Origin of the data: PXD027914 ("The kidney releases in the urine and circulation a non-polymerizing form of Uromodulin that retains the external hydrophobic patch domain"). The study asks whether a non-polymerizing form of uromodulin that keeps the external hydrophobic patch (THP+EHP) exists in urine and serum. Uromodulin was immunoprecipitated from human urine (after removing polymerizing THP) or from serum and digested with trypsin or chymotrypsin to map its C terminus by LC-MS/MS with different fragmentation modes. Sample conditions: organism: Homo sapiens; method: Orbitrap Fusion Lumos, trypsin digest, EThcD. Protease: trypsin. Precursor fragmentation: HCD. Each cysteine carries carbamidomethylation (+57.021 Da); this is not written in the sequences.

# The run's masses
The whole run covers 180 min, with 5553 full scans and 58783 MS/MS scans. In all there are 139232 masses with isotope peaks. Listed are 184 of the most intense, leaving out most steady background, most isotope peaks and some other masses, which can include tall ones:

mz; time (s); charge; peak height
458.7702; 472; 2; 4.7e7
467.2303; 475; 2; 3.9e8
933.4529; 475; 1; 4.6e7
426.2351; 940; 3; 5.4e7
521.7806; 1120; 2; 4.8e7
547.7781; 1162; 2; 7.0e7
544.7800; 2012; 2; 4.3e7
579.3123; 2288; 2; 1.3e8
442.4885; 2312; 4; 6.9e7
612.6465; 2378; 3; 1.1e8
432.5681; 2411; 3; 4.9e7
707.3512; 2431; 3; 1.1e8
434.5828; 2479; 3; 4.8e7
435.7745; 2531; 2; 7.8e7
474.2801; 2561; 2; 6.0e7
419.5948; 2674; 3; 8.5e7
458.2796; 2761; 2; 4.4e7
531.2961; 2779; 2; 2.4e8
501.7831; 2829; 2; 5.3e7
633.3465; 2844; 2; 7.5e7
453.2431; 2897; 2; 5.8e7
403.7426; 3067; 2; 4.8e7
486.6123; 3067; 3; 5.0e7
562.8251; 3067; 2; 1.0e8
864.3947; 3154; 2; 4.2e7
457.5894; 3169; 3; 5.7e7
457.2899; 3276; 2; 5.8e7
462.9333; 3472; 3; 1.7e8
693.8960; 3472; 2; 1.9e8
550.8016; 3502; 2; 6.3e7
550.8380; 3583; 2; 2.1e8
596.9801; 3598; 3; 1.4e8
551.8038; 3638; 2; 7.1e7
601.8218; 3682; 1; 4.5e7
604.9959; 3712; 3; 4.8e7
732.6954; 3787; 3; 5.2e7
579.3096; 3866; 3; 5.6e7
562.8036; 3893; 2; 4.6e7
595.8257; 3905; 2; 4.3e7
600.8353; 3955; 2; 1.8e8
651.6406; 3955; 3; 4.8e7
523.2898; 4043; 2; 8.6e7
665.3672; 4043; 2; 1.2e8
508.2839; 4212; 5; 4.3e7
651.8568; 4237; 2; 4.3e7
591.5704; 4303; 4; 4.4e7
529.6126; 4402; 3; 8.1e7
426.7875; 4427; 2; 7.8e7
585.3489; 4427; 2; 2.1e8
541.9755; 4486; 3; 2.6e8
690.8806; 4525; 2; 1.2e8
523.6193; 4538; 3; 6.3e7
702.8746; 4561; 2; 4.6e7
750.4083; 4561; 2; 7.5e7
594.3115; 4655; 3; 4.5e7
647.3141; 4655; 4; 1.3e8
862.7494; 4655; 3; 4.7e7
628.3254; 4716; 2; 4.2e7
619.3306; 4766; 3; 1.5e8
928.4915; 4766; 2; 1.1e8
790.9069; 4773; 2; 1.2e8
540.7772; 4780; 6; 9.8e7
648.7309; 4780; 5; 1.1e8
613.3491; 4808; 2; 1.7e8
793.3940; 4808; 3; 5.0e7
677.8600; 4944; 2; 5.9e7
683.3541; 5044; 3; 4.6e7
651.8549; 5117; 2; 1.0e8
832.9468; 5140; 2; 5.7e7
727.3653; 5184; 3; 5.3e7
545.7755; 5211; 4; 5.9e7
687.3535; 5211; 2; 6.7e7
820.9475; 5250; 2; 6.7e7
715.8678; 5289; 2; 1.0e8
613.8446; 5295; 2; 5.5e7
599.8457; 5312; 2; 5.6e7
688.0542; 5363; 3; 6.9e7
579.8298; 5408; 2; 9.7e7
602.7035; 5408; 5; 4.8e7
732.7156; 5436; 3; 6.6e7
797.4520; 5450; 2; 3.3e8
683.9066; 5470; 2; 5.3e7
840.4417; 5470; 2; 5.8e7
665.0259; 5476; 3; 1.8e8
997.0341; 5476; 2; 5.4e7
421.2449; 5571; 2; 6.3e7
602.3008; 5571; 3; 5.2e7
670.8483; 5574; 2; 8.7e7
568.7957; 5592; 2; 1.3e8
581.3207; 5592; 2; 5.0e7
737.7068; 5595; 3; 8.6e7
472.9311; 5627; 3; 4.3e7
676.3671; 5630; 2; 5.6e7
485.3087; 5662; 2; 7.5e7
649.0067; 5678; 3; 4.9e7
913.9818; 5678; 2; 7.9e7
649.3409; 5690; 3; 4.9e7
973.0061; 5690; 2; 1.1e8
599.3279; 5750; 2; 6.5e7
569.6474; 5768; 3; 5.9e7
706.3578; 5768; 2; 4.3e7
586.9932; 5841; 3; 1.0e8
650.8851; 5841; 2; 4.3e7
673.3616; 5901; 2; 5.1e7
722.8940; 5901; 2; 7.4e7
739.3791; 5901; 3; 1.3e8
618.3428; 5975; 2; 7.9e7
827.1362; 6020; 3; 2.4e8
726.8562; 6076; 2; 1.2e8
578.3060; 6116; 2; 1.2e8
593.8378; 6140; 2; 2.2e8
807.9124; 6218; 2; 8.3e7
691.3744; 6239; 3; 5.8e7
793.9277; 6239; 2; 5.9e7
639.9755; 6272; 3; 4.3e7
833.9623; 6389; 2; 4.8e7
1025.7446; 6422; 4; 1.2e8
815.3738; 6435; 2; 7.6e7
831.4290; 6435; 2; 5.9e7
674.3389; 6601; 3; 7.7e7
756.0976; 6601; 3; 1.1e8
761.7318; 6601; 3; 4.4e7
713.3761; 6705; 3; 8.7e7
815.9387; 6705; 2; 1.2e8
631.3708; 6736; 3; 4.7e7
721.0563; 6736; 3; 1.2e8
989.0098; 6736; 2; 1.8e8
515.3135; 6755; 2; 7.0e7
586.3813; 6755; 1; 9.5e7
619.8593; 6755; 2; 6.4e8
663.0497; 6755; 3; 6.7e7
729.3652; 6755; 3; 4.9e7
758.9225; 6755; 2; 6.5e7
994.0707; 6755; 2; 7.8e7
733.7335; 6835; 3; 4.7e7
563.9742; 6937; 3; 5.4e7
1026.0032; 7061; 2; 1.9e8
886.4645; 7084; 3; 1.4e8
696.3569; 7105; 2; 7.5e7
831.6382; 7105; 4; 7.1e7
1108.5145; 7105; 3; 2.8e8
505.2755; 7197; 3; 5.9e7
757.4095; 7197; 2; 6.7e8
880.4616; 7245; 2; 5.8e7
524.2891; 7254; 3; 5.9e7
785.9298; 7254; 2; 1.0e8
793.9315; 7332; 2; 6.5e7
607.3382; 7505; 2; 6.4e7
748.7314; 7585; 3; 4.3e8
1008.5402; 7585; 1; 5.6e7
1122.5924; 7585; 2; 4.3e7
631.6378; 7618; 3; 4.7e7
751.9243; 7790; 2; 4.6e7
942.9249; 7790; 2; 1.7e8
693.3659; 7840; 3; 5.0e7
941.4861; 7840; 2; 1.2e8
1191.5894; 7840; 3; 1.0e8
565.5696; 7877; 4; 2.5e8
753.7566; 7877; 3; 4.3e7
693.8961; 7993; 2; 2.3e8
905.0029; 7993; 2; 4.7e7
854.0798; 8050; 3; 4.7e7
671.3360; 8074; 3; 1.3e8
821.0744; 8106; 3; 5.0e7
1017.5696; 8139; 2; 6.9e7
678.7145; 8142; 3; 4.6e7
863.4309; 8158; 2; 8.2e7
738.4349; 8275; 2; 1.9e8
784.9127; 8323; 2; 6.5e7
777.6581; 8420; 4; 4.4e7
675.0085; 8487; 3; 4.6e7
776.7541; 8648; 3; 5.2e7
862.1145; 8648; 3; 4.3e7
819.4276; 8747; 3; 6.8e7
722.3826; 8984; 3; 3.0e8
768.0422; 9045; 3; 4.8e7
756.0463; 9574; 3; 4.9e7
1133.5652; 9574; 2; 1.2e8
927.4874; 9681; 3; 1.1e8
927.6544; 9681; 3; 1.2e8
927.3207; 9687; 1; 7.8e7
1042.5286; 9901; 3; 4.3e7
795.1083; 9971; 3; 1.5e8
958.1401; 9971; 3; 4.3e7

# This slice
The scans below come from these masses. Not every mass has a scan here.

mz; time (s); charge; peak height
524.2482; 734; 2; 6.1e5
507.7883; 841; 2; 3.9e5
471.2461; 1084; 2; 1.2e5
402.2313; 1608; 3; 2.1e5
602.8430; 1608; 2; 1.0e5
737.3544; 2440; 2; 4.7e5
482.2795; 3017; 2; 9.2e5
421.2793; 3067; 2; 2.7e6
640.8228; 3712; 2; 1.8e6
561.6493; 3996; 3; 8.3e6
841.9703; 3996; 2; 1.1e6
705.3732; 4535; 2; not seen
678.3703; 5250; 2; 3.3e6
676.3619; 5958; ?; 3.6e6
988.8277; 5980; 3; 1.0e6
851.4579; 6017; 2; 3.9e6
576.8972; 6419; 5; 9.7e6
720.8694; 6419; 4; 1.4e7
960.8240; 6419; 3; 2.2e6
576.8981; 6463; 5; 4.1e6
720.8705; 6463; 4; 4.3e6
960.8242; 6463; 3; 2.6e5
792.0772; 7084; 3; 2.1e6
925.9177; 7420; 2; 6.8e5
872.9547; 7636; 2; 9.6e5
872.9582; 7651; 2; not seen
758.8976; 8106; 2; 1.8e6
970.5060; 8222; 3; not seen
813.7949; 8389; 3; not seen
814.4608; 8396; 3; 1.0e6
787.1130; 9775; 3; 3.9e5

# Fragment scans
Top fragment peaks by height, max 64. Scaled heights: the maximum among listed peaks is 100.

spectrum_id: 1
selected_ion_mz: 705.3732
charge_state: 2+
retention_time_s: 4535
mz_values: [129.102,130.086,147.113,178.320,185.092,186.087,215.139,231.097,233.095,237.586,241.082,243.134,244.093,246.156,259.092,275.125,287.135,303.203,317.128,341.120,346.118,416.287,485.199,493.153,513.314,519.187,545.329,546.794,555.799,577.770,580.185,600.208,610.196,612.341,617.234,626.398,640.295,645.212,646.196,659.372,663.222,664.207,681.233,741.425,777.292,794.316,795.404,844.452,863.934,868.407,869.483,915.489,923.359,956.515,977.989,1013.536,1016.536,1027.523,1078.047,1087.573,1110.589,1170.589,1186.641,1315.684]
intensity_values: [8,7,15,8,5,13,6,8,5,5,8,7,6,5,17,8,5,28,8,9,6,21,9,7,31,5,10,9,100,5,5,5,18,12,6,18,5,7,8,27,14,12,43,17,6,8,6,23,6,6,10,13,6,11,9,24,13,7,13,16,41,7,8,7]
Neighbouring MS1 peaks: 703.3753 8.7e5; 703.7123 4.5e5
Peptide call: ADLPGSQDLPAVAR (prob. 0.99)
Interpreted peaks: 555.80 [y11^2], 1110.59 [y11], 513.31 [y5], 1013.54 [y10], 626.40 [y6], 741.43 [y7], 612.34 [y12^2], 956.52 [y9], 869.48 [y8], 485.20 [internal PGSQD], 546.79 [y11-H2O^2], 246.16 [y2]

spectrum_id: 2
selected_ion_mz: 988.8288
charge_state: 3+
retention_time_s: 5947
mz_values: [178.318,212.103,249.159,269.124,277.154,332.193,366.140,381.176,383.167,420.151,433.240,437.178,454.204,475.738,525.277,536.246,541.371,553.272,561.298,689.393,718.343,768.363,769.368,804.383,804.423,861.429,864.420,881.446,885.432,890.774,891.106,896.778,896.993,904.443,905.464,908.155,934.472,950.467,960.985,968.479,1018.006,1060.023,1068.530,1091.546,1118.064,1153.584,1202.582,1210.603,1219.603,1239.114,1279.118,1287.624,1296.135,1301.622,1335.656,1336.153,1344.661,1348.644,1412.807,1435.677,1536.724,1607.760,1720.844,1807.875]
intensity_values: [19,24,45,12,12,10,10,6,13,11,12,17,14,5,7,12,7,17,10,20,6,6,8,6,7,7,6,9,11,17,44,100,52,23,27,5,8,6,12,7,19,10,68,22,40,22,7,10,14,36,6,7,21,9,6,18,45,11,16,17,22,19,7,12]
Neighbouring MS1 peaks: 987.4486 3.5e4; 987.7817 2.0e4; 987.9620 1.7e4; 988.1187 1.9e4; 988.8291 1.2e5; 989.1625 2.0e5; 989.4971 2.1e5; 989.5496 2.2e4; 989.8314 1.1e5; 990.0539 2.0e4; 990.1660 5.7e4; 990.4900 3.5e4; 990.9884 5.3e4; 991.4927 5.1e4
Peptide call: YLPNGNAVTNLSLATSEQWTDKQTGQK (prob. 0.99)
Interpreted peaks: 896.78 [y25^3], 1068.53 [y19^2], 1344.66 [y25^2], 249.16 [a2], 1118.06 [y20^2], 1239.11 [y23^2], 905.46 [y8], 212.10 [internal PN], 904.44 [y16^2], 1536.72 [y13], 1153.58 [y21^2], 1091.55 [y9], 1296.14 [y24^2], 689.39 [y6], 1018.01 [y18^2], 1607.76 [y14], 1336.15 [y25-NH3^2], 553.27 [internal PNGNAV], 1435.68 [y12], 1219.60 [y10], 454.20 [internal PNGNA], 383.17 [internal PNGN], 433.24 [y4], 277.15 [b2], 960.99 [y17^2], 269.12 [internal PNG], 1807.88 [y16], 1348.64 [y11], 1210.60 [y22^2], 1060.02 [y19-NH3^2], 561.30 [y5], 332.19 [y3], 934.47 [y26^3], 1287.62 [y24-NH3^2], 1202.58 [b22^2], 1720.84 [y15], 804.42 [y7], 804.38 [y14^2], 718.34 [y12^2], 864.42 [y24^3], 1335.66 [y25-H2O^2]

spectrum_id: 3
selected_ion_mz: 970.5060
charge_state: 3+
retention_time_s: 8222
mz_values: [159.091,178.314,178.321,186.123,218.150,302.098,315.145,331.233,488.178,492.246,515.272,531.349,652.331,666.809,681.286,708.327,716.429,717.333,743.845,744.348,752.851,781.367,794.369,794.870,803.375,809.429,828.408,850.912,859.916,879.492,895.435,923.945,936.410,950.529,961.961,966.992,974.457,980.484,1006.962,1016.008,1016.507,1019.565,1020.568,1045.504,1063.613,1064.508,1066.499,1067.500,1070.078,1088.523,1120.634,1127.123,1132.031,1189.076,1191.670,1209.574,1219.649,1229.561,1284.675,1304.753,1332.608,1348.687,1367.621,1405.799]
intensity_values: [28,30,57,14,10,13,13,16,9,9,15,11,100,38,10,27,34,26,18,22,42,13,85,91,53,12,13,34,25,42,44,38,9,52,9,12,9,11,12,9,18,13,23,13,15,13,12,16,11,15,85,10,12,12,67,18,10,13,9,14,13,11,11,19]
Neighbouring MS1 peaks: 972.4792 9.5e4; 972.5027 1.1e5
Peptide call: RNPFHPFSSFDTATLAGLAYGQTVLAK (prob. 0.99)
Interpreted peaks: 652.33 [b5], 794.87 [b14-H2O^2 M+1], 1120.63 [y11], 794.37 [b14-H2O^2], 1191.67 [y12], 803.38 [b14^2], 950.53 [y9], 895.44 [b16^2], 879.49 [y8], 752.85 [b13^2], 923.95 [b17^2], 666.81 [b11^2], 716.43 [y7], 850.91 [b15-H2O^2], 708.33 [b12-H2O^2], 717.33 [b12^2], 859.92 [b15^2], 744.35 [b13-H2O^2 M+1], 1405.80 [y14], 1016.51 [b19^2 M+1], 743.85 [b13-H2O^2], 331.23 [y3], 1063.61 [y10], 515.27 [b4], 1088.52 [b20-H2O^2], 1304.75 [y13], 1332.61 [b11], 980.48 [b18^2], 531.35 [y5], 681.29 [internal PFSSFD], 218.15 [y2], 1016.01 [b19^2], 492.25 [b8^2]

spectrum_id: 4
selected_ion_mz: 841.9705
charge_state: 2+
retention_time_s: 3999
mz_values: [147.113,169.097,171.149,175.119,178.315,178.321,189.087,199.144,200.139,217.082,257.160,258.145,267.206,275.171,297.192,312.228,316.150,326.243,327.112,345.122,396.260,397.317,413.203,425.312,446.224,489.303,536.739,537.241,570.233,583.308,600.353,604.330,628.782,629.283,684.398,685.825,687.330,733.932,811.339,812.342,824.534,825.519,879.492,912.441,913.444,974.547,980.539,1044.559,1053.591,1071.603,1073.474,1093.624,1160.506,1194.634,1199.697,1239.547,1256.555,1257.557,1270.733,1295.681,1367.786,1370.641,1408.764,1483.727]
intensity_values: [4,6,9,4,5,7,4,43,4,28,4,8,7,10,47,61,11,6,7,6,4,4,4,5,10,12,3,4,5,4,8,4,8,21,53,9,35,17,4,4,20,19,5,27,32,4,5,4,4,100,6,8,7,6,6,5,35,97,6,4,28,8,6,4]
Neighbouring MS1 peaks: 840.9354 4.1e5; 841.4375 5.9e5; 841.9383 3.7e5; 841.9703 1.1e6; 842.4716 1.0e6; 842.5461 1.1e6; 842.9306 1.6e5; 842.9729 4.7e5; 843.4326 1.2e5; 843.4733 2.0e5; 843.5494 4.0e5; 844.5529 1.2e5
Peptide call: SEVPAKPGSLLDTIQK (prob. 0.98)
Interpreted peaks: 1071.60 [y10], 684.40 [y13^2], 297.19 [internal PAK], 217.08 [b2], 1367.79 [y13], 733.93 [y14^2], 489.30 [y4], 316.15 [b3], 275.17 [y2], 600.35 [y11^2], 258.15 [y2-NH3], 1199.70 [y11], 1270.73 [y12], 1194.63 [b12], 1408.76 [b14], 147.11 [y1], 396.26 [internal VPAK], 257.16 [y2-H2O], 583.31 [internal PGSLLD], 604.33 [y5], 974.55 [y9], 1295.68 [b13], 413.20 [b4], 189.09 [a2], 1053.59 [y10-H2O]

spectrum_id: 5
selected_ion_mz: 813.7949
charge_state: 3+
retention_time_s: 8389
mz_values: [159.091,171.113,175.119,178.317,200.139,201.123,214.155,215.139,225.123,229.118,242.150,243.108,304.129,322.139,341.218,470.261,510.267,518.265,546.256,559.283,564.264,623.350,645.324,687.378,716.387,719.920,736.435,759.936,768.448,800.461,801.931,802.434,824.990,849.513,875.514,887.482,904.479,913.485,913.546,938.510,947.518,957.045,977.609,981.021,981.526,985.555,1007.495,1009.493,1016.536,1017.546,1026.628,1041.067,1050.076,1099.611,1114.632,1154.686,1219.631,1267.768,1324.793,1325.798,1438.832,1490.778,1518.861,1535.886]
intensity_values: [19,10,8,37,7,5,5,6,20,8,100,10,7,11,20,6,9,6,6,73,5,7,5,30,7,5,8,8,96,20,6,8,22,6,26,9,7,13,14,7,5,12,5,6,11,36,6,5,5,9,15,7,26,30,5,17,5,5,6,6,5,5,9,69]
Peptide call: LQVEGYTLPNGLQLLLKPGTER (prob. 0.99)
Interpreted peaks: 242.15 [b2], 768.45 [y14^2], 559.28 [y5], 1535.89 [y14], 985.56 [y18^2], 687.38 [y6], 1099.61 [y20^2], 1050.08 [y19^2], 875.51 [y16^2], 824.99 [y15^2], 800.46 [y7], 225.12 [b2-NH3], 341.22 [b3], 1154.69 [y10], 1026.63 [y9], 913.55 [y8], 957.05 [y17^2], 322.14 [internal GYT], 171.11 [internal GL], 510.27 [internal PNGLQ], 1518.86 [y14-NH3], 229.12 [internal VE], 759.94 [y14-NH3^2], 175.12 [y1], 304.13 [internal GYT-H2O], 623.35 [internal PNGLQL], 904.48 [b8], 1041.07 [y19-H2O^2], 1325.80 [y12 M+1], 470.26 [b4], 1324.79 [y12], 215.14 [internal TL], 719.92 [y13^2], 1438.83 [y13], 214.16 [a2], 1267.77 [y11], 201.12 [internal VE-CO]

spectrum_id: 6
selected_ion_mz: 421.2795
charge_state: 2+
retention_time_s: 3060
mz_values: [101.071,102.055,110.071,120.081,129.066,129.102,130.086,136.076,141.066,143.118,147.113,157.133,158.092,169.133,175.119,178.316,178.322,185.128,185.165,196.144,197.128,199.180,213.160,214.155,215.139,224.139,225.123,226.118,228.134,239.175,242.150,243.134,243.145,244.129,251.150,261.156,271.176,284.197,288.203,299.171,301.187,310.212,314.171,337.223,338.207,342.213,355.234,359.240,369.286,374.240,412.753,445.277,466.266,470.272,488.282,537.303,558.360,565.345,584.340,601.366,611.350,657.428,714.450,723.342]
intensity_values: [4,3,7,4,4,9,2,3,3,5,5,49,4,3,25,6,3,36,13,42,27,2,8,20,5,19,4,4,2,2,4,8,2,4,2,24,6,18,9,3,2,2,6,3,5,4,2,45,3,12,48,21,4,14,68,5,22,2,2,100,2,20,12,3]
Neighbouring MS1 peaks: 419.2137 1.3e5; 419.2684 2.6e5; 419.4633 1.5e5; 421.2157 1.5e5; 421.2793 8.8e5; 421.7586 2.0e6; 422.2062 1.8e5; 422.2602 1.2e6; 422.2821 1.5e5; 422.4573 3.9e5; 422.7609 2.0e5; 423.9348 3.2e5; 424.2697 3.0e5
Peptide call: ALVIAINK (prob. 0.35) or ALVIALNK (prob. 0.30) or AIVIALNK (prob. 0.30)
The sequence fits with Ile and with Leu.
Interpreted peaks, taking the likeliest candidate: 157.13 [a2], 185.13 [b2], 261.16 [y2], 558.36 [y5], 445.28 [y4], 657.43 [y6], 284.20 [b3], 374.24 [y3], 129.10 [y1-H2O], 147.11 [y1], 244.13 [y2-NH3], 299.17 [internal AIN], 243.15 [y2-H2O], 130.09 [y1-NH3]

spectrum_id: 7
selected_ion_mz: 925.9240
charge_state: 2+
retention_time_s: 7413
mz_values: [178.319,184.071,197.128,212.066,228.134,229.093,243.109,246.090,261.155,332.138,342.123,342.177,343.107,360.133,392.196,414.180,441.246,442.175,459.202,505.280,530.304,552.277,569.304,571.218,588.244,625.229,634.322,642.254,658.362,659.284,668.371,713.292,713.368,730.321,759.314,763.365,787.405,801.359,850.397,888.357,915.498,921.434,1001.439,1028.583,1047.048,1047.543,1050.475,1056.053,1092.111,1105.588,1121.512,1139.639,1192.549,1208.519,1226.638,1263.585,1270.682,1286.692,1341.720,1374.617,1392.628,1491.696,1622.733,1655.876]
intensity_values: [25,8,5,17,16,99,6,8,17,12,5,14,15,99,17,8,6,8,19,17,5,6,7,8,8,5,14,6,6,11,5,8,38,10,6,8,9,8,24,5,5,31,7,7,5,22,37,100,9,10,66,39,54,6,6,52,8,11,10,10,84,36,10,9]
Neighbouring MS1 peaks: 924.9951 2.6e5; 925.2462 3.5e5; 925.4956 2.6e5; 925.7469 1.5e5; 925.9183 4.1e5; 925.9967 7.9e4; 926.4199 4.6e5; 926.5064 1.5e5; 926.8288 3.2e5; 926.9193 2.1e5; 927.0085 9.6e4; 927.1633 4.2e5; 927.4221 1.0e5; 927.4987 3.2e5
Peptide call: NNMVEAAAEASEELMNK (prob. 0.90)
Interpreted peaks: 229.09 [b2], 360.13 [b3], 1392.63 [y13], 1121.51 [y10], 1192.55 [y11], 1263.59 [y12], 1050.48 [y9], 1491.70 [y14], 921.43 [y8], 850.40 [y7], 459.20 [b4], 505.28 [y4], 261.16 [y2], 392.20 [y3], 212.07 [b2-NH3], 343.11 [b3-NH3], 634.32 [y5], 332.14 [a3], 659.28 [b6], 1374.62 [y13-H2O], 730.32 [b7], 1622.73 [y15], 246.09 [internal NM], 763.37 [y6], 801.36 [b8], 588.24 [b5], 713.29 [b7-NH3], 442.18 [b4-NH3], 571.22 [b5-NH3], 1001.44 [b10], 642.25 [b6-NH3], 342.12 [b3-H2O]

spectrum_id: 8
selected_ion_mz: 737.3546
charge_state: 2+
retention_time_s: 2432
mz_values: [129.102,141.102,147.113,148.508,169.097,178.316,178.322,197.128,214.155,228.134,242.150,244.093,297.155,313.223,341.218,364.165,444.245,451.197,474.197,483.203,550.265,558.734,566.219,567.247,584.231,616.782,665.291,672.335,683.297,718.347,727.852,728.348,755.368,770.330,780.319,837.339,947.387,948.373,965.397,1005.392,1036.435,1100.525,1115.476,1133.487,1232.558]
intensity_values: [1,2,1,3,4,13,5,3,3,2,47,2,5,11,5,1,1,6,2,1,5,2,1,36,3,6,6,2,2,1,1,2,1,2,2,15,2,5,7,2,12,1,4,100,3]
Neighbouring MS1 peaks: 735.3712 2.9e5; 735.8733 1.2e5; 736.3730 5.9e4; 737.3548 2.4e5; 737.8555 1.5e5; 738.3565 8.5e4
Peptide call: AGIVPAQGDDVSGCK (prob. 0.99)
Interpreted peaks: 1133.49 [y11], 242.15 [b3], 567.25 [y11^2], 837.34 [y8], 1036.44 [y10], 313.22 [a4], 965.40 [y9], 665.29 [y6], 451.20 [y4], 616.78 [y12^2], 341.22 [b4], 297.16 [internal PAQ], 948.37 [y9-NH3], 550.27 [y5], 1115.48 [y11-H2O], 169.10 [internal PA], 214.16 [a3], 584.23 [internal PAQGDD], 197.13 [internal VP], 1232.56 [y12], 780.32 [y7], 728.35 [precursor-H2O^2], 474.20 [y9-H2O^2], 558.73 [y11-NH3^2], 141.10 [internal PA-CO], 947.39 [y9-H2O], 147.11 [y1], 364.17 [y3], 483.20 [y9^2], 129.10 [y1-H2O]

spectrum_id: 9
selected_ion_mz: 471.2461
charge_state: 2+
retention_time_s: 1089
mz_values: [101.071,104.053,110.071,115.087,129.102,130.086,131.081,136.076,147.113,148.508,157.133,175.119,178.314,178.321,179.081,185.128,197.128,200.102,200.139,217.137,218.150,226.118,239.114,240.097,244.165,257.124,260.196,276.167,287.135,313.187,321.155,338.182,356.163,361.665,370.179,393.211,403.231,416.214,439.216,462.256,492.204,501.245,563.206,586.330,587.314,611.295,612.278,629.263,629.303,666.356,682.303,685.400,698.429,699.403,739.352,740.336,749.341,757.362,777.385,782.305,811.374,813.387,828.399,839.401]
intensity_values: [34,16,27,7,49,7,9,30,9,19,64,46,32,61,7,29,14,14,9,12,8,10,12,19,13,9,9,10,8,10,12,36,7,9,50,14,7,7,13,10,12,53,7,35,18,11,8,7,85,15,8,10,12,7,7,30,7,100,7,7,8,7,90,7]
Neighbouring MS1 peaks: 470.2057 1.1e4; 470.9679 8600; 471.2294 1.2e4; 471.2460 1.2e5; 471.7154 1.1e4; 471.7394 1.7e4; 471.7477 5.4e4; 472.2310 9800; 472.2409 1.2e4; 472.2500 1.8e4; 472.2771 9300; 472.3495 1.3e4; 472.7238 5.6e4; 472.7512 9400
Peptide call: LAQQYYR (prob. 0.99)
Interpreted peaks: 757.36 [y5], 828.40 [y6], 629.30 [y4], 157.13 [a2], 501.25 [y3], 175.12 [y1], 338.18 [y2], 101.07 [Q immonium], 136.08 [Y immonium], 740.34 [y5-NH3], 185.13 [b2], 200.10 [internal AQ], 321.16 [y2-NH3], 611.30 [y4-H2O], 313.19 [b3], 257.12 [internal QQ], 811.37 [y6-NH3], 612.28 [y4-NH3]

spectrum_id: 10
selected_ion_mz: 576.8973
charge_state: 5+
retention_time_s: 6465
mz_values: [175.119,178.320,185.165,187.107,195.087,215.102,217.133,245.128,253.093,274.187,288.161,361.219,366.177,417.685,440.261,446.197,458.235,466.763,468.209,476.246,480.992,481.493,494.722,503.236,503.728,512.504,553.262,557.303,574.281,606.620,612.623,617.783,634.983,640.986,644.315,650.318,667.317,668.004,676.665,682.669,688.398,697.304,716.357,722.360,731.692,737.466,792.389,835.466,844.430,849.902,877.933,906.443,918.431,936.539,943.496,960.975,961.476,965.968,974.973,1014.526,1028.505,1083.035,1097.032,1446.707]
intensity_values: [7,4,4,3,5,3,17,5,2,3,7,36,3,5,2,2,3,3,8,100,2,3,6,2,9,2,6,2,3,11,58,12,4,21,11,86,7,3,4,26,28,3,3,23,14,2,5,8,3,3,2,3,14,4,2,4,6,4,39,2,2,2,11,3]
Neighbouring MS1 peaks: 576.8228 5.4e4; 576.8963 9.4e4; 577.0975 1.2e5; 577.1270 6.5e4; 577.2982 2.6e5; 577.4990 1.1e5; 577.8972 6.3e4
Peptide call: HGWQSTHTAVEVLHHDLPFLVDSVR (prob. 0.99)
Interpreted peaks: 476.25 [y4], 650.32 [b17^3], 612.62 [b16^3], 974.97 [b17^2], 361.22 [y3], 688.40 [y6], 682.67 [b18^3], 217.13 [internal PF-CO], 918.43 [b16^2], 731.69 [b19^3], 617.78 [b11^2], 1097.03 [b19^2], 503.73 [b9^2], 468.21 [b8^2], 835.47 [y7], 175.12 [y1], 667.32 [b12^2], 288.16 [y5^2], 553.26 [b10^2], 494.72 [b9-H2O^2], 417.69 [b7^2], 792.39 [b14^2], 195.09 [b2], 245.13 [internal PF], 965.97 [b17-H2O^2], 458.24 [y4-H2O], 466.76 [y8^2], 574.28 [b15^3], 1446.71 [b13], 215.10 [internal VD], 697.30 [b6], 274.19 [y2], 366.18 [internal HDL], 187.11 [internal SV], 557.30 [y5-H2O], 253.09 [internal HD], 503.24 [internal LHHD]

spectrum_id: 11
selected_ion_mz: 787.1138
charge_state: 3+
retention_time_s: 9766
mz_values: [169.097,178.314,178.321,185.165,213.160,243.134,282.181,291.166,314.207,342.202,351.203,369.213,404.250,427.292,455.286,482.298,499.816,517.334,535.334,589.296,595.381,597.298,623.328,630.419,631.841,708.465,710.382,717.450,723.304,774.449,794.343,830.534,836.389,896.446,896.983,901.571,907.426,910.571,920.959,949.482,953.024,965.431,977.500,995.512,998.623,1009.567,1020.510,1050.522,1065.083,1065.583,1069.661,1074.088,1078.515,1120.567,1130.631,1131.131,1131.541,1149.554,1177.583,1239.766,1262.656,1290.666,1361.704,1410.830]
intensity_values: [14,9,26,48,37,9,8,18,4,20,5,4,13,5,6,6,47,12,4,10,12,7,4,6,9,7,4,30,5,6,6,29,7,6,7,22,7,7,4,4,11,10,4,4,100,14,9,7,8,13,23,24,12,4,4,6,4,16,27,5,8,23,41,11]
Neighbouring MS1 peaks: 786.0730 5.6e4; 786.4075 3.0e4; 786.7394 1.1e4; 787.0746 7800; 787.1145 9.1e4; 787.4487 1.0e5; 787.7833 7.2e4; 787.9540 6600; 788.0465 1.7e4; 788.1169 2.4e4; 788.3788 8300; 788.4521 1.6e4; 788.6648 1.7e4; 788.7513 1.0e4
Peptide call: VLELLDEHGNGLAPALSLLIGSK (prob. 0.50) or VLELLDEHGNGIAPALSLLIGSK (prob. 0.50)
The sequence fits with Ile and with Leu.
Interpreted peaks, taking the likeliest candidate: 998.62 [y10], 185.17 [a2], 499.82 [y10^2], 1361.70 [b13], 213.16 [b2], 717.45 [y7], 830.53 [y8], 1177.58 [b11], 1074.09 [y21^2], 1069.66 [y11], 1290.67 [b12], 901.57 [y9], 342.20 [b3], 291.17 [y3], 1009.57 [y20^2], 169.10 [internal AP], 404.25 [y4], 1065.58 [y21-NH3^2], 595.38 [internal PALSLL], 517.33 [y5], 953.02 [y19^2], 1410.83 [y15], 589.30 [b11^2], 243.13 [internal LE], 1065.08 [y21-H2O^2], 282.18 [internal LAP], 630.42 [y6], 455.29 [b4], 482.30 [internal PALSL], 1131.13 [y22^2 M+1], 774.45 [y16^2], 1239.77 [y13], 427.29 [a4], 369.21 [internal PALS], 1120.57 [b10], 1130.63 [y22^2], 535.33 [y11^2], 314.21 [a3]

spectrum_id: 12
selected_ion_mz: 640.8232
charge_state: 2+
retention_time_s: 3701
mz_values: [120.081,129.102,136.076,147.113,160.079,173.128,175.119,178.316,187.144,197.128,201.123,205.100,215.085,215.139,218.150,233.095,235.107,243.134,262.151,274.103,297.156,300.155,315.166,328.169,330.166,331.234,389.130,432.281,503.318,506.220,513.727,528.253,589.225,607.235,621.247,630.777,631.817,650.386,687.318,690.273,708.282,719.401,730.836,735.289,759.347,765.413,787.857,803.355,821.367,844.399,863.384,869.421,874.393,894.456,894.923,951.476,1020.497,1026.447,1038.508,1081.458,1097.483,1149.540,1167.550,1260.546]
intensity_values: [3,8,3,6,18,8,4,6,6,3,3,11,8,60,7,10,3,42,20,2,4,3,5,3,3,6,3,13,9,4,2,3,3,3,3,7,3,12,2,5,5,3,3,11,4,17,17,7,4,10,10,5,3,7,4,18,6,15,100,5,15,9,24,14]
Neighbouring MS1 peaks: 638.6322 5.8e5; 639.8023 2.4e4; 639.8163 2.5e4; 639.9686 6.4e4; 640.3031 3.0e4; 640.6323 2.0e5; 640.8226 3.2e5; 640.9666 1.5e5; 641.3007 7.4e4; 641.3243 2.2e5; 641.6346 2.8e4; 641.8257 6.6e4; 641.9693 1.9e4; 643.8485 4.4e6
Peptide call: IESGEDFATLAK (prob. 0.99)
Interpreted peaks: 1038.51 [y10], 215.14 [a2], 243.13 [b2], 1167.55 [y11], 951.48 [y9], 765.41 [y7], 432.28 [y4], 650.39 [y6], 1149.54 [y11-H2O], 503.32 [y5], 129.10 [y1-H2O], 894.46 [y8], 218.15 [y2], 331.23 [y3], 1020.50 [y10-H2O], 147.11 [y1], 330.17 [b3], 631.82 [precursor-H2O^2], 201.12 [y2-NH3], 389.13 [internal SGED], 120.08 [F immonium], 274.10 [internal ESG]

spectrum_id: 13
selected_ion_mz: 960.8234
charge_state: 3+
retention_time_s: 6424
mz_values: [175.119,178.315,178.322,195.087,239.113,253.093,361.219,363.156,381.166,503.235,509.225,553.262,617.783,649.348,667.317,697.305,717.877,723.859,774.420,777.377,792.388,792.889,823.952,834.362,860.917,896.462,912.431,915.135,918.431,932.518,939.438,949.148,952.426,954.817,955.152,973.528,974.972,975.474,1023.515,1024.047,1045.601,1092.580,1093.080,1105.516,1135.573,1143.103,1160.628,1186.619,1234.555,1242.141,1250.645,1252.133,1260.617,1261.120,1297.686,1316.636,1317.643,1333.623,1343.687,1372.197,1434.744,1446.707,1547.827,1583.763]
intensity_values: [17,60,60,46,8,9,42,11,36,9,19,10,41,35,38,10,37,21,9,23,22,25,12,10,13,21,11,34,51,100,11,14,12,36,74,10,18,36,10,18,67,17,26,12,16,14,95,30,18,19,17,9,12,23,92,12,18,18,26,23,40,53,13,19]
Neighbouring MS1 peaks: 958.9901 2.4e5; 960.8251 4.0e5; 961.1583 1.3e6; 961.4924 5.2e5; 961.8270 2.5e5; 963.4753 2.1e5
Same neutral mass as scan 10, at another charge. Recurring here: scan 10's b11^2, b12^2, b13, b14^2, b16^2, b17^2, y1 and y3.
Peptide call: HGWQSTHTAVEVLHHDLPFLVDSVR (prob. 0.99)
Interpreted peaks: 932.52 [y8], 1160.63 [y10], 1297.69 [y11], 955.15 [precursor-NH3^3], 1045.60 [y9], 1446.71 [b13], 918.43 [b16^2], 195.09 [b2], 361.22 [y3], 617.78 [b11^2], 1434.74 [y12], 667.32 [b12^2], 717.88 [y12^2], 381.17 [b3], 975.47 [b17^2 M+1], 954.82 [precursor-H2O^3], 649.35 [y11^2], 915.14 [y24^3], 1186.62 [y21^2], 1093.08 [y19^2 M+1], 1343.69 [y23^2], 792.89 [b14^2 M+1], 1261.12 [b22^2 M+1], 1372.20 [y24^2], 792.39 [b14^2], 723.86 [b13^2], 1242.14 [y22-NH3^2], 509.23 [b4], 1583.76 [b14], 974.97 [b17^2], 1333.62 [b12], 1024.05 [y18^2], 1234.56 [b11], 1092.58 [y19^2], 175.12 [y1], 1250.65 [y22^2], 1143.10 [y20^2], 860.92 [b15^2], 1547.83 [y13], 823.95 [y14^2], 1105.52 [b10], 1260.62 [b22^2], 363.16 [b3-H2O], 834.36 [b7], 697.31 [b6], 973.53 [y17^2], 553.26 [b10^2], 253.09 [internal HD], 503.24 [internal LHHD], 774.42 [y13^2], 239.11 [internal TH]

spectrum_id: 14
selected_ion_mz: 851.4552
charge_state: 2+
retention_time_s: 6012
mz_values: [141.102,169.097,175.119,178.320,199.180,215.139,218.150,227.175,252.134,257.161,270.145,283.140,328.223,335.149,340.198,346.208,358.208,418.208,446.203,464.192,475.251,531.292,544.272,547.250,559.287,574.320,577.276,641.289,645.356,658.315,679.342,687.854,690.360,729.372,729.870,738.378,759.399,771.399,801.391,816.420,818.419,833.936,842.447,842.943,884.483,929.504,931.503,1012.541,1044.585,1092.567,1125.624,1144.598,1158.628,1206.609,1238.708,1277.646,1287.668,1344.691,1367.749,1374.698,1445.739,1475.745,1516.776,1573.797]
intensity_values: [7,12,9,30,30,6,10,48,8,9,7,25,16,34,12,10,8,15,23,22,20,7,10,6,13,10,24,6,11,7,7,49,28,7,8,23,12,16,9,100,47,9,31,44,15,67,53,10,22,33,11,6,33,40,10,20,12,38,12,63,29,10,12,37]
Peptide call: KGATGENLLQLLECR (prob. 0.99)
Interpreted peaks: 931.50 [y7], 818.42 [y6], 842.94 [precursor-NH3^2], 1344.69 [y11], 1573.80 [y14], 335.15 [y2], 1158.63 [y9], 842.45 [precursor-H2O^2], 1445.74 [y12], 690.36 [y5], 577.28 [y4], 1044.59 [y8], 464.19 [y3], 771.40 [b8], 884.48 [b9], 1287.67 [y10], 1516.78 [y13], 1367.75 [b13], 169.10 [b2-NH3], 340.20 [b4-H2O], 1125.62 [b11], 544.27 [b6], 1238.71 [b12], 1012.54 [b10], 257.16 [b3], 801.39 [y6-NH3], 175.12 [y1], 358.21 [b4], 658.32 [b7], 641.29 [b7-NH3]
Apparently also in the isolation window: LLTPANYIGNAVEQAK (2+, m/z 851.46): 218.15 [y2], 227.18 [b2], 328.22 [b3], 346.21 [y3], 475.25 [y4], 574.32 [y5], 645.36 [y6], 759.40 [y7], 816.42 [y8], 929.50 [y9], 1092.57 [y10], 1206.61 [y11], 1277.65 [y12], 1374.70 [y13], 1475.75 [y14]

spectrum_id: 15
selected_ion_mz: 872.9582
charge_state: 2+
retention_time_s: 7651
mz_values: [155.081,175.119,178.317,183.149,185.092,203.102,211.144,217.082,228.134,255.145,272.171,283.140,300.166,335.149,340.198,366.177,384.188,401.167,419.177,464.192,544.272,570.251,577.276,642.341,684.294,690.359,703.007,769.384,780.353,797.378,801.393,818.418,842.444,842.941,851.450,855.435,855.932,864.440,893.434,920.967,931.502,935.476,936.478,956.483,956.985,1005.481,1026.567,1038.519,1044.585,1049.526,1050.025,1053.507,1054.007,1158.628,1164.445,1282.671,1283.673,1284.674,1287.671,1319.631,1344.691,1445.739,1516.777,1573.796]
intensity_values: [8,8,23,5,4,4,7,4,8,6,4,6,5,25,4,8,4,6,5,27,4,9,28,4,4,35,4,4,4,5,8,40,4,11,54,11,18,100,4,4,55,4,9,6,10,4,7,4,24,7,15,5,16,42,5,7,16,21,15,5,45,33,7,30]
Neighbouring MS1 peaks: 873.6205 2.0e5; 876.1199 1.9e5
Compared with scan 14, this peptide measures about 43.01 Da heavier. Shared peaks include that scan's y7, y8, y9, y10, y11, y12, y13 and y14. Moved by the same mass: that scan's b3 to 300.17.
Peptide call: [+43.0058]-KGATGENLLQLLECR (prob. 0.90)
Interpreted peaks: 864.44 [precursor-NH3^2], 931.50 [y7], 1344.69 [y11], 1158.63 [y9], 818.42 [y6], 690.36 [y5], 1445.74 [y12], 1573.80 [y14], 577.28 [y4], 464.19 [y3], 335.15 [y2], 1044.59 [y8], 1287.67 [y10], 570.25 [b6-NH3], 801.39 [y6-NH3], 228.13 [internal NL], 175.12 [y1], 1516.78 [y13], 1026.57 [y8-H2O], 283.14 [b3-NH3], 797.38 [b8-NH3], 300.17 [b3], 1038.52 [b10-NH3], 684.29 [b7-NH3], 272.17 [a3], 384.19 [b4-NH3]

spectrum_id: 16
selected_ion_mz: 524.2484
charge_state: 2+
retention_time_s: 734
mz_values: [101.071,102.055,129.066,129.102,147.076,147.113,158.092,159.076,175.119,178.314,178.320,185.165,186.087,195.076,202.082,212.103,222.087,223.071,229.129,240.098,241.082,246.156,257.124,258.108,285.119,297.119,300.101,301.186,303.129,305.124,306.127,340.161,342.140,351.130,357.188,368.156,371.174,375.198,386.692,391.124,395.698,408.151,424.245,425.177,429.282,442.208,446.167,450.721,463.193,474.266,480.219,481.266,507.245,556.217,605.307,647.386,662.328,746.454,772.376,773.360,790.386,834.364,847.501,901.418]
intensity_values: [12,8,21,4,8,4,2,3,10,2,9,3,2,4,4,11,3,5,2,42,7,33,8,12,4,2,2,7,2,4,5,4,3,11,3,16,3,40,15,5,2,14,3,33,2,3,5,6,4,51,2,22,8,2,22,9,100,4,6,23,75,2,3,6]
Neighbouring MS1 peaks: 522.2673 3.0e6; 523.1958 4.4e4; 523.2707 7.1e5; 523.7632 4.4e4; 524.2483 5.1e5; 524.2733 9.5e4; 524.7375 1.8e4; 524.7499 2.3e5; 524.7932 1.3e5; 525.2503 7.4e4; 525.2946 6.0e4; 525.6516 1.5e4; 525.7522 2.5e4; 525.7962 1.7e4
Peptide call: EQQGMVEAR (prob. 0.99)
Interpreted peaks: 662.33 [y6], 790.39 [y7], 474.27 [y4], 240.10 [b2-H2O], 375.20 [y3], 246.16 [y2], 425.18 [b4-H2O], 773.36 [y7-NH3], 605.31 [y5], 368.16 [b3-H2O], 386.69 [y7-H2O^2], 101.07 [Q immonium], 258.11 [b2], 175.12 [y1], 102.06 [a1], 257.12 [internal QQ], 241.08 [b2-NH3], 901.42 [y8-NH3], 772.38 [y7-H2O], 450.72 [y8-H2O^2], 357.19 [y3-H2O], 229.13 [y2-NH3], 556.22 [b5-H2O], 186.09 [internal QG], 158.09 [y1-NH3], 395.70 [y7^2]

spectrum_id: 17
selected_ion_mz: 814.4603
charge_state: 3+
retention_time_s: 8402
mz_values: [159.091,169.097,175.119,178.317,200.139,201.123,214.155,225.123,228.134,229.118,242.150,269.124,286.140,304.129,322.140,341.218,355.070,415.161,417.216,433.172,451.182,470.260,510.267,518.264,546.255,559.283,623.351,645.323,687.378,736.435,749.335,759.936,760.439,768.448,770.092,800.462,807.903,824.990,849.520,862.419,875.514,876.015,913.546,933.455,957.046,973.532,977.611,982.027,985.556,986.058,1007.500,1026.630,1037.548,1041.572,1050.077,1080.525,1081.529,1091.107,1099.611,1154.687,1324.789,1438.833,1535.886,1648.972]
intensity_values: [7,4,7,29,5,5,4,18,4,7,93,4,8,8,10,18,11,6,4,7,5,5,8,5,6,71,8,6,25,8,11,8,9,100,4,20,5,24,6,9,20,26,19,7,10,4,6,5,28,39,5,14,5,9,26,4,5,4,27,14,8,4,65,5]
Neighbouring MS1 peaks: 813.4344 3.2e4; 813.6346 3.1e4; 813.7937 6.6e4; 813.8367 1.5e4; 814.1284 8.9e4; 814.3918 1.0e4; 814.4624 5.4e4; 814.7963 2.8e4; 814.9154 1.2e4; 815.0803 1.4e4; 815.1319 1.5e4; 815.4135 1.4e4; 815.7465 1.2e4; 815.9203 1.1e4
Peptide call: LQVEGYTLPNGLQLLLKPGTER via the M+2 peak (prob. 0.99)
Interpreted peaks: 768.45 [y14^2], 242.15 [b2], 559.28 [y5], 1535.89 [y14], 986.06 [y18^2 M+1], 985.56 [y18^2], 1099.61 [y20^2], 1050.08 [y19^2], 876.02 [y16^2 M+1], 687.38 [y6], 824.99 [y15^2], 800.46 [y7], 875.51 [y16^2], 913.55 [y8], 225.12 [b2-NH3], 341.22 [b3], 1154.69 [y10], 1026.63 [y9], 322.14 [internal GYT], 957.05 [y17^2], 1041.57 [y19-NH3^2], 760.44 [y14-NH3^2 M+1], 1324.79 [y12], 759.94 [y14-NH3^2], 623.35 [internal PNGLQL], 304.13 [internal GYT-H2O], 286.14 [internal VEG], 510.27 [internal PNGLQ], 229.12 [internal VE], 175.12 [y1], 470.26 [b4], 200.14 [internal QV-CO], 451.18 [internal EGYT], 201.12 [internal VE-CO], 1648.97 [y15], 228.13 [internal QV], 214.16 [a2], 269.12 [internal PNG], 1091.11 [y20-NH3^2], 1438.83 [y13]

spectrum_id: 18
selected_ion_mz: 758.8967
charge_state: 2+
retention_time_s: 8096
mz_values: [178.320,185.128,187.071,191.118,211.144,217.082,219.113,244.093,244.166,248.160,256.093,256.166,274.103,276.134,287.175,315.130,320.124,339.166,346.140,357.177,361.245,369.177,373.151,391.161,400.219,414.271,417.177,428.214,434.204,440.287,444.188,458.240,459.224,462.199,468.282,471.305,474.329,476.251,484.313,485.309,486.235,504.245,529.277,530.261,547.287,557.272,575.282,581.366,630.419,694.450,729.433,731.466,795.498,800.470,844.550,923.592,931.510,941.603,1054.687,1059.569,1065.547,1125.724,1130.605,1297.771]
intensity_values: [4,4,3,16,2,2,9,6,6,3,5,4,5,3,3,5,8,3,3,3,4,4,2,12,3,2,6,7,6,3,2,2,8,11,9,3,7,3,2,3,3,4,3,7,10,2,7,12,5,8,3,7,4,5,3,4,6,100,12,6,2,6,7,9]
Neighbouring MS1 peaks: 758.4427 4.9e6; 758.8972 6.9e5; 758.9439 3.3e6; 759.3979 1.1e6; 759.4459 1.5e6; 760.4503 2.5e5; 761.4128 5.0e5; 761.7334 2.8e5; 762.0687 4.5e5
Peptide call: DASLAQMAMIAGLPK (prob. 0.99)
Interpreted peaks: 581.37 [y6-NH3], 468.28 [y5-NH3], 1130.61 [y11], 244.17 [y2], 931.51 [y9], 1059.57 [y10], 800.47 [y8], 274.10 [b3], 256.09 [b3-H2O], 369.18 [b4-H2O], 187.07 [b2], 485.31 [y5], 729.43 [y7], 414.27 [y4]
Apparently also in the isolation window: AFGDALPLTGVILTK (2+, m/z 758.44): 219.11 [b2], 248.16 [y2], 276.13 [b3], 361.25 [y3], 391.16 [b4], 462.20 [b5], 474.33 [y4], 575.28 [b6], 630.42 [y6], 731.47 [y7], 844.55 [y8], 941.60 [y9], 1054.69 [y10], 1125.72 [y11], 1297.77 [y13]

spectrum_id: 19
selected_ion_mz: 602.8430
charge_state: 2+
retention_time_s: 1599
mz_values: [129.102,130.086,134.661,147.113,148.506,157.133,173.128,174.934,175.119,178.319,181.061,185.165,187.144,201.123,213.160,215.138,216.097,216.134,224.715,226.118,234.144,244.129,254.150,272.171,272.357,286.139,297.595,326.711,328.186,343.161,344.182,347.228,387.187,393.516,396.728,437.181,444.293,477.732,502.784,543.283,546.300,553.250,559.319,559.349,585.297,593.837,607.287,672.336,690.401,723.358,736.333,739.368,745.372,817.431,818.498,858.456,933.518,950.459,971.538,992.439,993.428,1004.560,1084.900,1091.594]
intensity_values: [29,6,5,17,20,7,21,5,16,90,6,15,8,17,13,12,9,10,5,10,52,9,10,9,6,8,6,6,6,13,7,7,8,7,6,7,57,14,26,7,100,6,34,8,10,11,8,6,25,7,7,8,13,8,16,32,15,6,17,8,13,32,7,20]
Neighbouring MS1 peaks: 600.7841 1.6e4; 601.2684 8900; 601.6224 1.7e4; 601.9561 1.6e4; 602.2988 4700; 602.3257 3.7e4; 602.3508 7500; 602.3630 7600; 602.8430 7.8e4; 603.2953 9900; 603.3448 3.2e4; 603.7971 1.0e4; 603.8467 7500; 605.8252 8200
Peptide call: LSADKTELISK (prob. 0.99)
Interpreted peaks: 546.30 [y10^2], 234.14 [y2], 1004.56 [y9], 858.46 [b8], 129.10 [y1-H2O], 502.78 [y9^2], 690.40 [y6], 173.13 [a2], 1091.59 [y10], 147.11 [y1], 971.54 [b9], 201.12 [b2], 818.50 [y7], 933.52 [y8], 745.37 [b7], 593.84 [precursor-H2O^2], 216.13 [y2-H2O], 254.15 [b3-H2O], 244.13 [internal DK], 387.19 [b4], 344.18 [internal TEL], 347.23 [y3], 130.09 [y1-NH3]

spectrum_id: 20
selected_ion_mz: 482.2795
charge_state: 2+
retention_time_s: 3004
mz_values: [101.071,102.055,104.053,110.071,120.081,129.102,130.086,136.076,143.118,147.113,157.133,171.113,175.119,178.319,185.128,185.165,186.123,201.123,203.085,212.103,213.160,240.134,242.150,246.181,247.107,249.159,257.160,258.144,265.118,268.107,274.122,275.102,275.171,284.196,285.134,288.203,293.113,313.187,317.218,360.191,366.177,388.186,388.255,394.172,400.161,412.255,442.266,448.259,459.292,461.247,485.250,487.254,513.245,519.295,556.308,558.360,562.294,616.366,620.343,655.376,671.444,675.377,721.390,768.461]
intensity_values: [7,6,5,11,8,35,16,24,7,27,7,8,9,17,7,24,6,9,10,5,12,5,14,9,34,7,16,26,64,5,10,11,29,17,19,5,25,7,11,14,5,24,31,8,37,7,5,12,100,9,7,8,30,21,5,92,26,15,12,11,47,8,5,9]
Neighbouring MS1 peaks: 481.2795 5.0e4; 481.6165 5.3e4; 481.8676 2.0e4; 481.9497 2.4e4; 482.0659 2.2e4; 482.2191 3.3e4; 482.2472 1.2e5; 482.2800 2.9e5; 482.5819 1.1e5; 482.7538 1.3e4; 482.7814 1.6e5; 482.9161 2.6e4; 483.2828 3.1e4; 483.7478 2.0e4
Peptide call: EYIVALQK (prob. 0.99)
Interpreted peaks: 459.29 [y4], 558.36 [y5], 265.12 [a2], 671.44 [y6], 129.10 [y1-H2O], 388.26 [y3], 275.17 [y2], 147.11 [y1], 258.14 [y2-NH3], 293.11 [b2], 185.17 [internal IV-CO], 388.19 [b3-H2O], 136.08 [Y immonium], 284.20 [internal IVA], 257.16 [y2-H2O], 130.09 [y1-NH3], 242.15 [internal LQ], 213.16 [internal IV], 275.10 [b2-H2O], 487.25 [b4-H2O], 171.11 [internal VA], 313.19 [internal ALQ], 101.07 [Q immonium], 185.13 [internal AL], 157.13 [internal AL-CO], 412.26 [internal VALQ], 143.12 [internal VA-CO], 102.06 [a1], 442.27 [y4-NH3]
Apparently also in the isolation window: AAGDKLVIITATNR (3+, m/z 481.62): 175.12 [y1], 461.25 [y4], 556.31 [b6], 562.29 [y5], 655.38 [b7], 675.38 [y6], 768.46 [b8]

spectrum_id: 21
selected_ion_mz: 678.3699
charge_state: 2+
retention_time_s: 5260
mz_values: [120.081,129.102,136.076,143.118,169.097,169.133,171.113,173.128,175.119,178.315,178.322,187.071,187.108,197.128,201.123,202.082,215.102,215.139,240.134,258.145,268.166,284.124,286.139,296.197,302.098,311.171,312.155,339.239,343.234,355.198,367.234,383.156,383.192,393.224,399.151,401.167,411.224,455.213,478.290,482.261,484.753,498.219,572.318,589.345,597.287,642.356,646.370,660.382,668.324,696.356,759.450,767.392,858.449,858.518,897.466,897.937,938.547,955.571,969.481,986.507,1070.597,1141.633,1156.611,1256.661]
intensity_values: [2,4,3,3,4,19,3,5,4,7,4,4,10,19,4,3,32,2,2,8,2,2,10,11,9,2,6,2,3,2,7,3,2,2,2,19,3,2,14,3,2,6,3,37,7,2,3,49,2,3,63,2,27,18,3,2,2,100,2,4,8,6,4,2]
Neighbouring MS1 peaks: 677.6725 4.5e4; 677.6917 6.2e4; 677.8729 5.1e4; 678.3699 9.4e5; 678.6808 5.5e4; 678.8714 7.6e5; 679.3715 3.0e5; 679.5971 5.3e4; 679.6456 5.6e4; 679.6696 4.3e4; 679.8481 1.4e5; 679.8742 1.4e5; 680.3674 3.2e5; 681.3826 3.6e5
Peptide call: VDADPVVAPVFAR (prob. 0.99)
Interpreted peaks: 955.57 [y9], 759.45 [y7], 660.38 [y6], 589.35 [y5], 215.10 [b2], 169.13 [internal PV-CO], 197.13 [internal PV], 401.17 [b4], 858.52 [y8], 478.29 [y9^2], 296.20 [internal PVV], 286.14 [b3], 187.11 [a2], 302.10 [internal DAD], 1070.60 [y10], 258.15 [a3], 367.23 [internal PVVA], 597.29 [b6], 498.22 [b5], 312.16 [internal DPV], 1141.63 [y11], 175.12 [y1], 169.10 [internal AP], 187.07 [internal DA], 411.22 [internal DPVV], 171.11 [internal VA], 696.36 [b7], 572.32 [y5-NH3], 143.12 [internal VA-CO], 383.16 [b4-H2O], 1256.66 [y12], 399.15 [internal DADP], 120.08 [F immonium], 767.39 [b8], 938.55 [y9-NH3], 284.12 [internal ADP], 383.19 [internal ADPV], 393.22 [y3], 268.17 [internal VAP]

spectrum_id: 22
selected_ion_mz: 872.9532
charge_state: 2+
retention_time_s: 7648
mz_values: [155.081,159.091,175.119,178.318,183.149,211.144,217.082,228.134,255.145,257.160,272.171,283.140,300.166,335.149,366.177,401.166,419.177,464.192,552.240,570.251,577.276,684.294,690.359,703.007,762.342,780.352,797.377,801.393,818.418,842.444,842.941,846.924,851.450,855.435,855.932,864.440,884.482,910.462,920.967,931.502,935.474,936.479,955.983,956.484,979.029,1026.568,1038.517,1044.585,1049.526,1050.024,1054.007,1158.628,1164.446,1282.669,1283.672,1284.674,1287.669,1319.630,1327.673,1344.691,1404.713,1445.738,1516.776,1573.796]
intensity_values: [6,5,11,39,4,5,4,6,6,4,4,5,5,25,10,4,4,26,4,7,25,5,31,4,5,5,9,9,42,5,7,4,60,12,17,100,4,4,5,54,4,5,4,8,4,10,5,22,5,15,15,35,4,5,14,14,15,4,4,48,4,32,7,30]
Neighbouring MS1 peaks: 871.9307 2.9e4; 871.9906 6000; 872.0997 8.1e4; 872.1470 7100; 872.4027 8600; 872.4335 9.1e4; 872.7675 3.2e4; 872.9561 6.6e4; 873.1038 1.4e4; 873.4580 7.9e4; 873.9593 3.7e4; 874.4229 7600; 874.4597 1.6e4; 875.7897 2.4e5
The same precursor as scan 15 and at about the same time. The peaks in common include that scan's y7, y8, y9, y10, y11, y12, y13 and y14.
Peptide call: [+43.0058]-KGATGENLLQLLECR (prob. 0.90)
Interpreted peaks: 864.44 [precursor-NH3^2], 931.50 [y7], 1344.69 [y11], 818.42 [y6], 1158.63 [y9], 1445.74 [y12], 690.36 [y5], 1573.80 [y14], 464.19 [y3], 577.28 [y4], 335.15 [y2], 1044.59 [y8], 1287.67 [y10], 175.12 [y1], 1026.57 [y8-H2O], 801.39 [y6-NH3], 797.38 [b8-NH3], 1516.78 [y13], 570.25 [b6-NH3], 228.13 [internal NL], 283.14 [b3-NH3], 1038.52 [b10-NH3], 300.17 [b3], 684.29 [b7-NH3], 910.46 [b9-NH3], 1327.67 [y11-NH3], 272.17 [a3]

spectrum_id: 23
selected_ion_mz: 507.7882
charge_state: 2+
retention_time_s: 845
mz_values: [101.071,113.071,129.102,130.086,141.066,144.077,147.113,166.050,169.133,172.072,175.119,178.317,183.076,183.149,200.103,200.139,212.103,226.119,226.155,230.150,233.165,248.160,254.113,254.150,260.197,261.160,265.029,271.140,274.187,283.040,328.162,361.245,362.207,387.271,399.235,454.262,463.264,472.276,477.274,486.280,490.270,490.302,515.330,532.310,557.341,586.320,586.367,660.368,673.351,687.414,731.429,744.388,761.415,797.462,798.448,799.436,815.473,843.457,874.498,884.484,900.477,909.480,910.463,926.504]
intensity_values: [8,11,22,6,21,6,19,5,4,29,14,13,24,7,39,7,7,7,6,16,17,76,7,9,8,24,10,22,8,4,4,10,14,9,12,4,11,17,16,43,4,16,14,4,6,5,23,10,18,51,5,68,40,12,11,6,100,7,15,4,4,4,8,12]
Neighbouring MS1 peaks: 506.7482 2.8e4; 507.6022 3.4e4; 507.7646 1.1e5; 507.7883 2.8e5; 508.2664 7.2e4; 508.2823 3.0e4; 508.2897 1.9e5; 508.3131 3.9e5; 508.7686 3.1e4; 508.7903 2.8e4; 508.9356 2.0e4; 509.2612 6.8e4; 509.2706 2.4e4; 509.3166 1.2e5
Peptide call: AQQTAQLVR (prob. 0.95)
Interpreted peaks: 815.47 [y7], 687.41 [y6], 200.10 [b2], 183.08 [b2-NH3], 586.37 [y5], 515.33 [y4], 175.12 [y1], 797.46 [y7-H2O], 399.24 [y7-H2O^2], 926.50 [y8-NH3], 798.45 [y7-NH3], 463.26 [y8-H2O^2], 387.27 [y3], 101.07 [Q immonium], 274.19 [y2], 328.16 [b3]
Apparently also in the isolation window: NGVASNPDLK (2+, m/z 507.76): 147.11 [y1], 172.07 [b2], 260.20 [y2], 271.14 [b3], 472.28 [y4], 586.32 [y5], 673.35 [y6], 744.39 [y7], 843.46 [y8], 900.48 [y9]

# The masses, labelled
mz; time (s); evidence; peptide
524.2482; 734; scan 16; EQQGMVEAR
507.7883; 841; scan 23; AQQTAQLVR
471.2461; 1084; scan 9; LAQQYYR
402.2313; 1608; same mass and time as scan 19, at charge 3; LSADKTELISK
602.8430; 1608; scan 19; LSADKTELISK
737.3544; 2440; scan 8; AGIVPAQGDDVSGCK
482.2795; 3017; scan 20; EYIVALQK
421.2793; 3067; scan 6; ALVIAINK (I or L uncertain)
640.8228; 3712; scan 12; IESGEDFATLAK
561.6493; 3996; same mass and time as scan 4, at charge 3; SEVPAKPGSLLDTIQK
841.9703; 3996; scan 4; SEVPAKPGSLLDTIQK
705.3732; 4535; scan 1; ADLPGSQDLPAVAR
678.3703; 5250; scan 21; VDADPVVAPVFAR
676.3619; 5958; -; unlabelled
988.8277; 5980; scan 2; YLPNGNAVTNLSLATSEQWTDKQTGQK
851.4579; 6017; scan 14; KGATGENLLQLLECR
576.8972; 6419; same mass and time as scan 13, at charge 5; HGWQSTHTAVEVLHHDLPFLVDSVR
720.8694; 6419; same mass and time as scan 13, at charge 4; HGWQSTHTAVEVLHHDLPFLVDSVR
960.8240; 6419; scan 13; HGWQSTHTAVEVLHHDLPFLVDSVR
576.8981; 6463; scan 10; HGWQSTHTAVEVLHHDLPFLVDSVR
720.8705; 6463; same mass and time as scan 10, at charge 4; HGWQSTHTAVEVLHHDLPFLVDSVR
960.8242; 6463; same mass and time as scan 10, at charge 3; HGWQSTHTAVEVLHHDLPFLVDSVR
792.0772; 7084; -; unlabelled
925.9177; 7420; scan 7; NNMVEAAAEASEELMNK
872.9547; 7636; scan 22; [+43.0058]-KGATGENLLQLLECR
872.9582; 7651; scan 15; [+43.0058]-KGATGENLLQLLECR
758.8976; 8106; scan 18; DASLAQMAMIAGLPK
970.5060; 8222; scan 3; RNPFHPFSSFDTATLAGLAYGQTVLAK
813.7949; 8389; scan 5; LQVEGYTLPNGLQLLLKPGTER
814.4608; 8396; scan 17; LQVEGYTLPNGLQLLLKPGTER via the M+2 peak
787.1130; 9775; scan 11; VLELLDEHGNGLAPALSLLIGSK (I or L uncertain)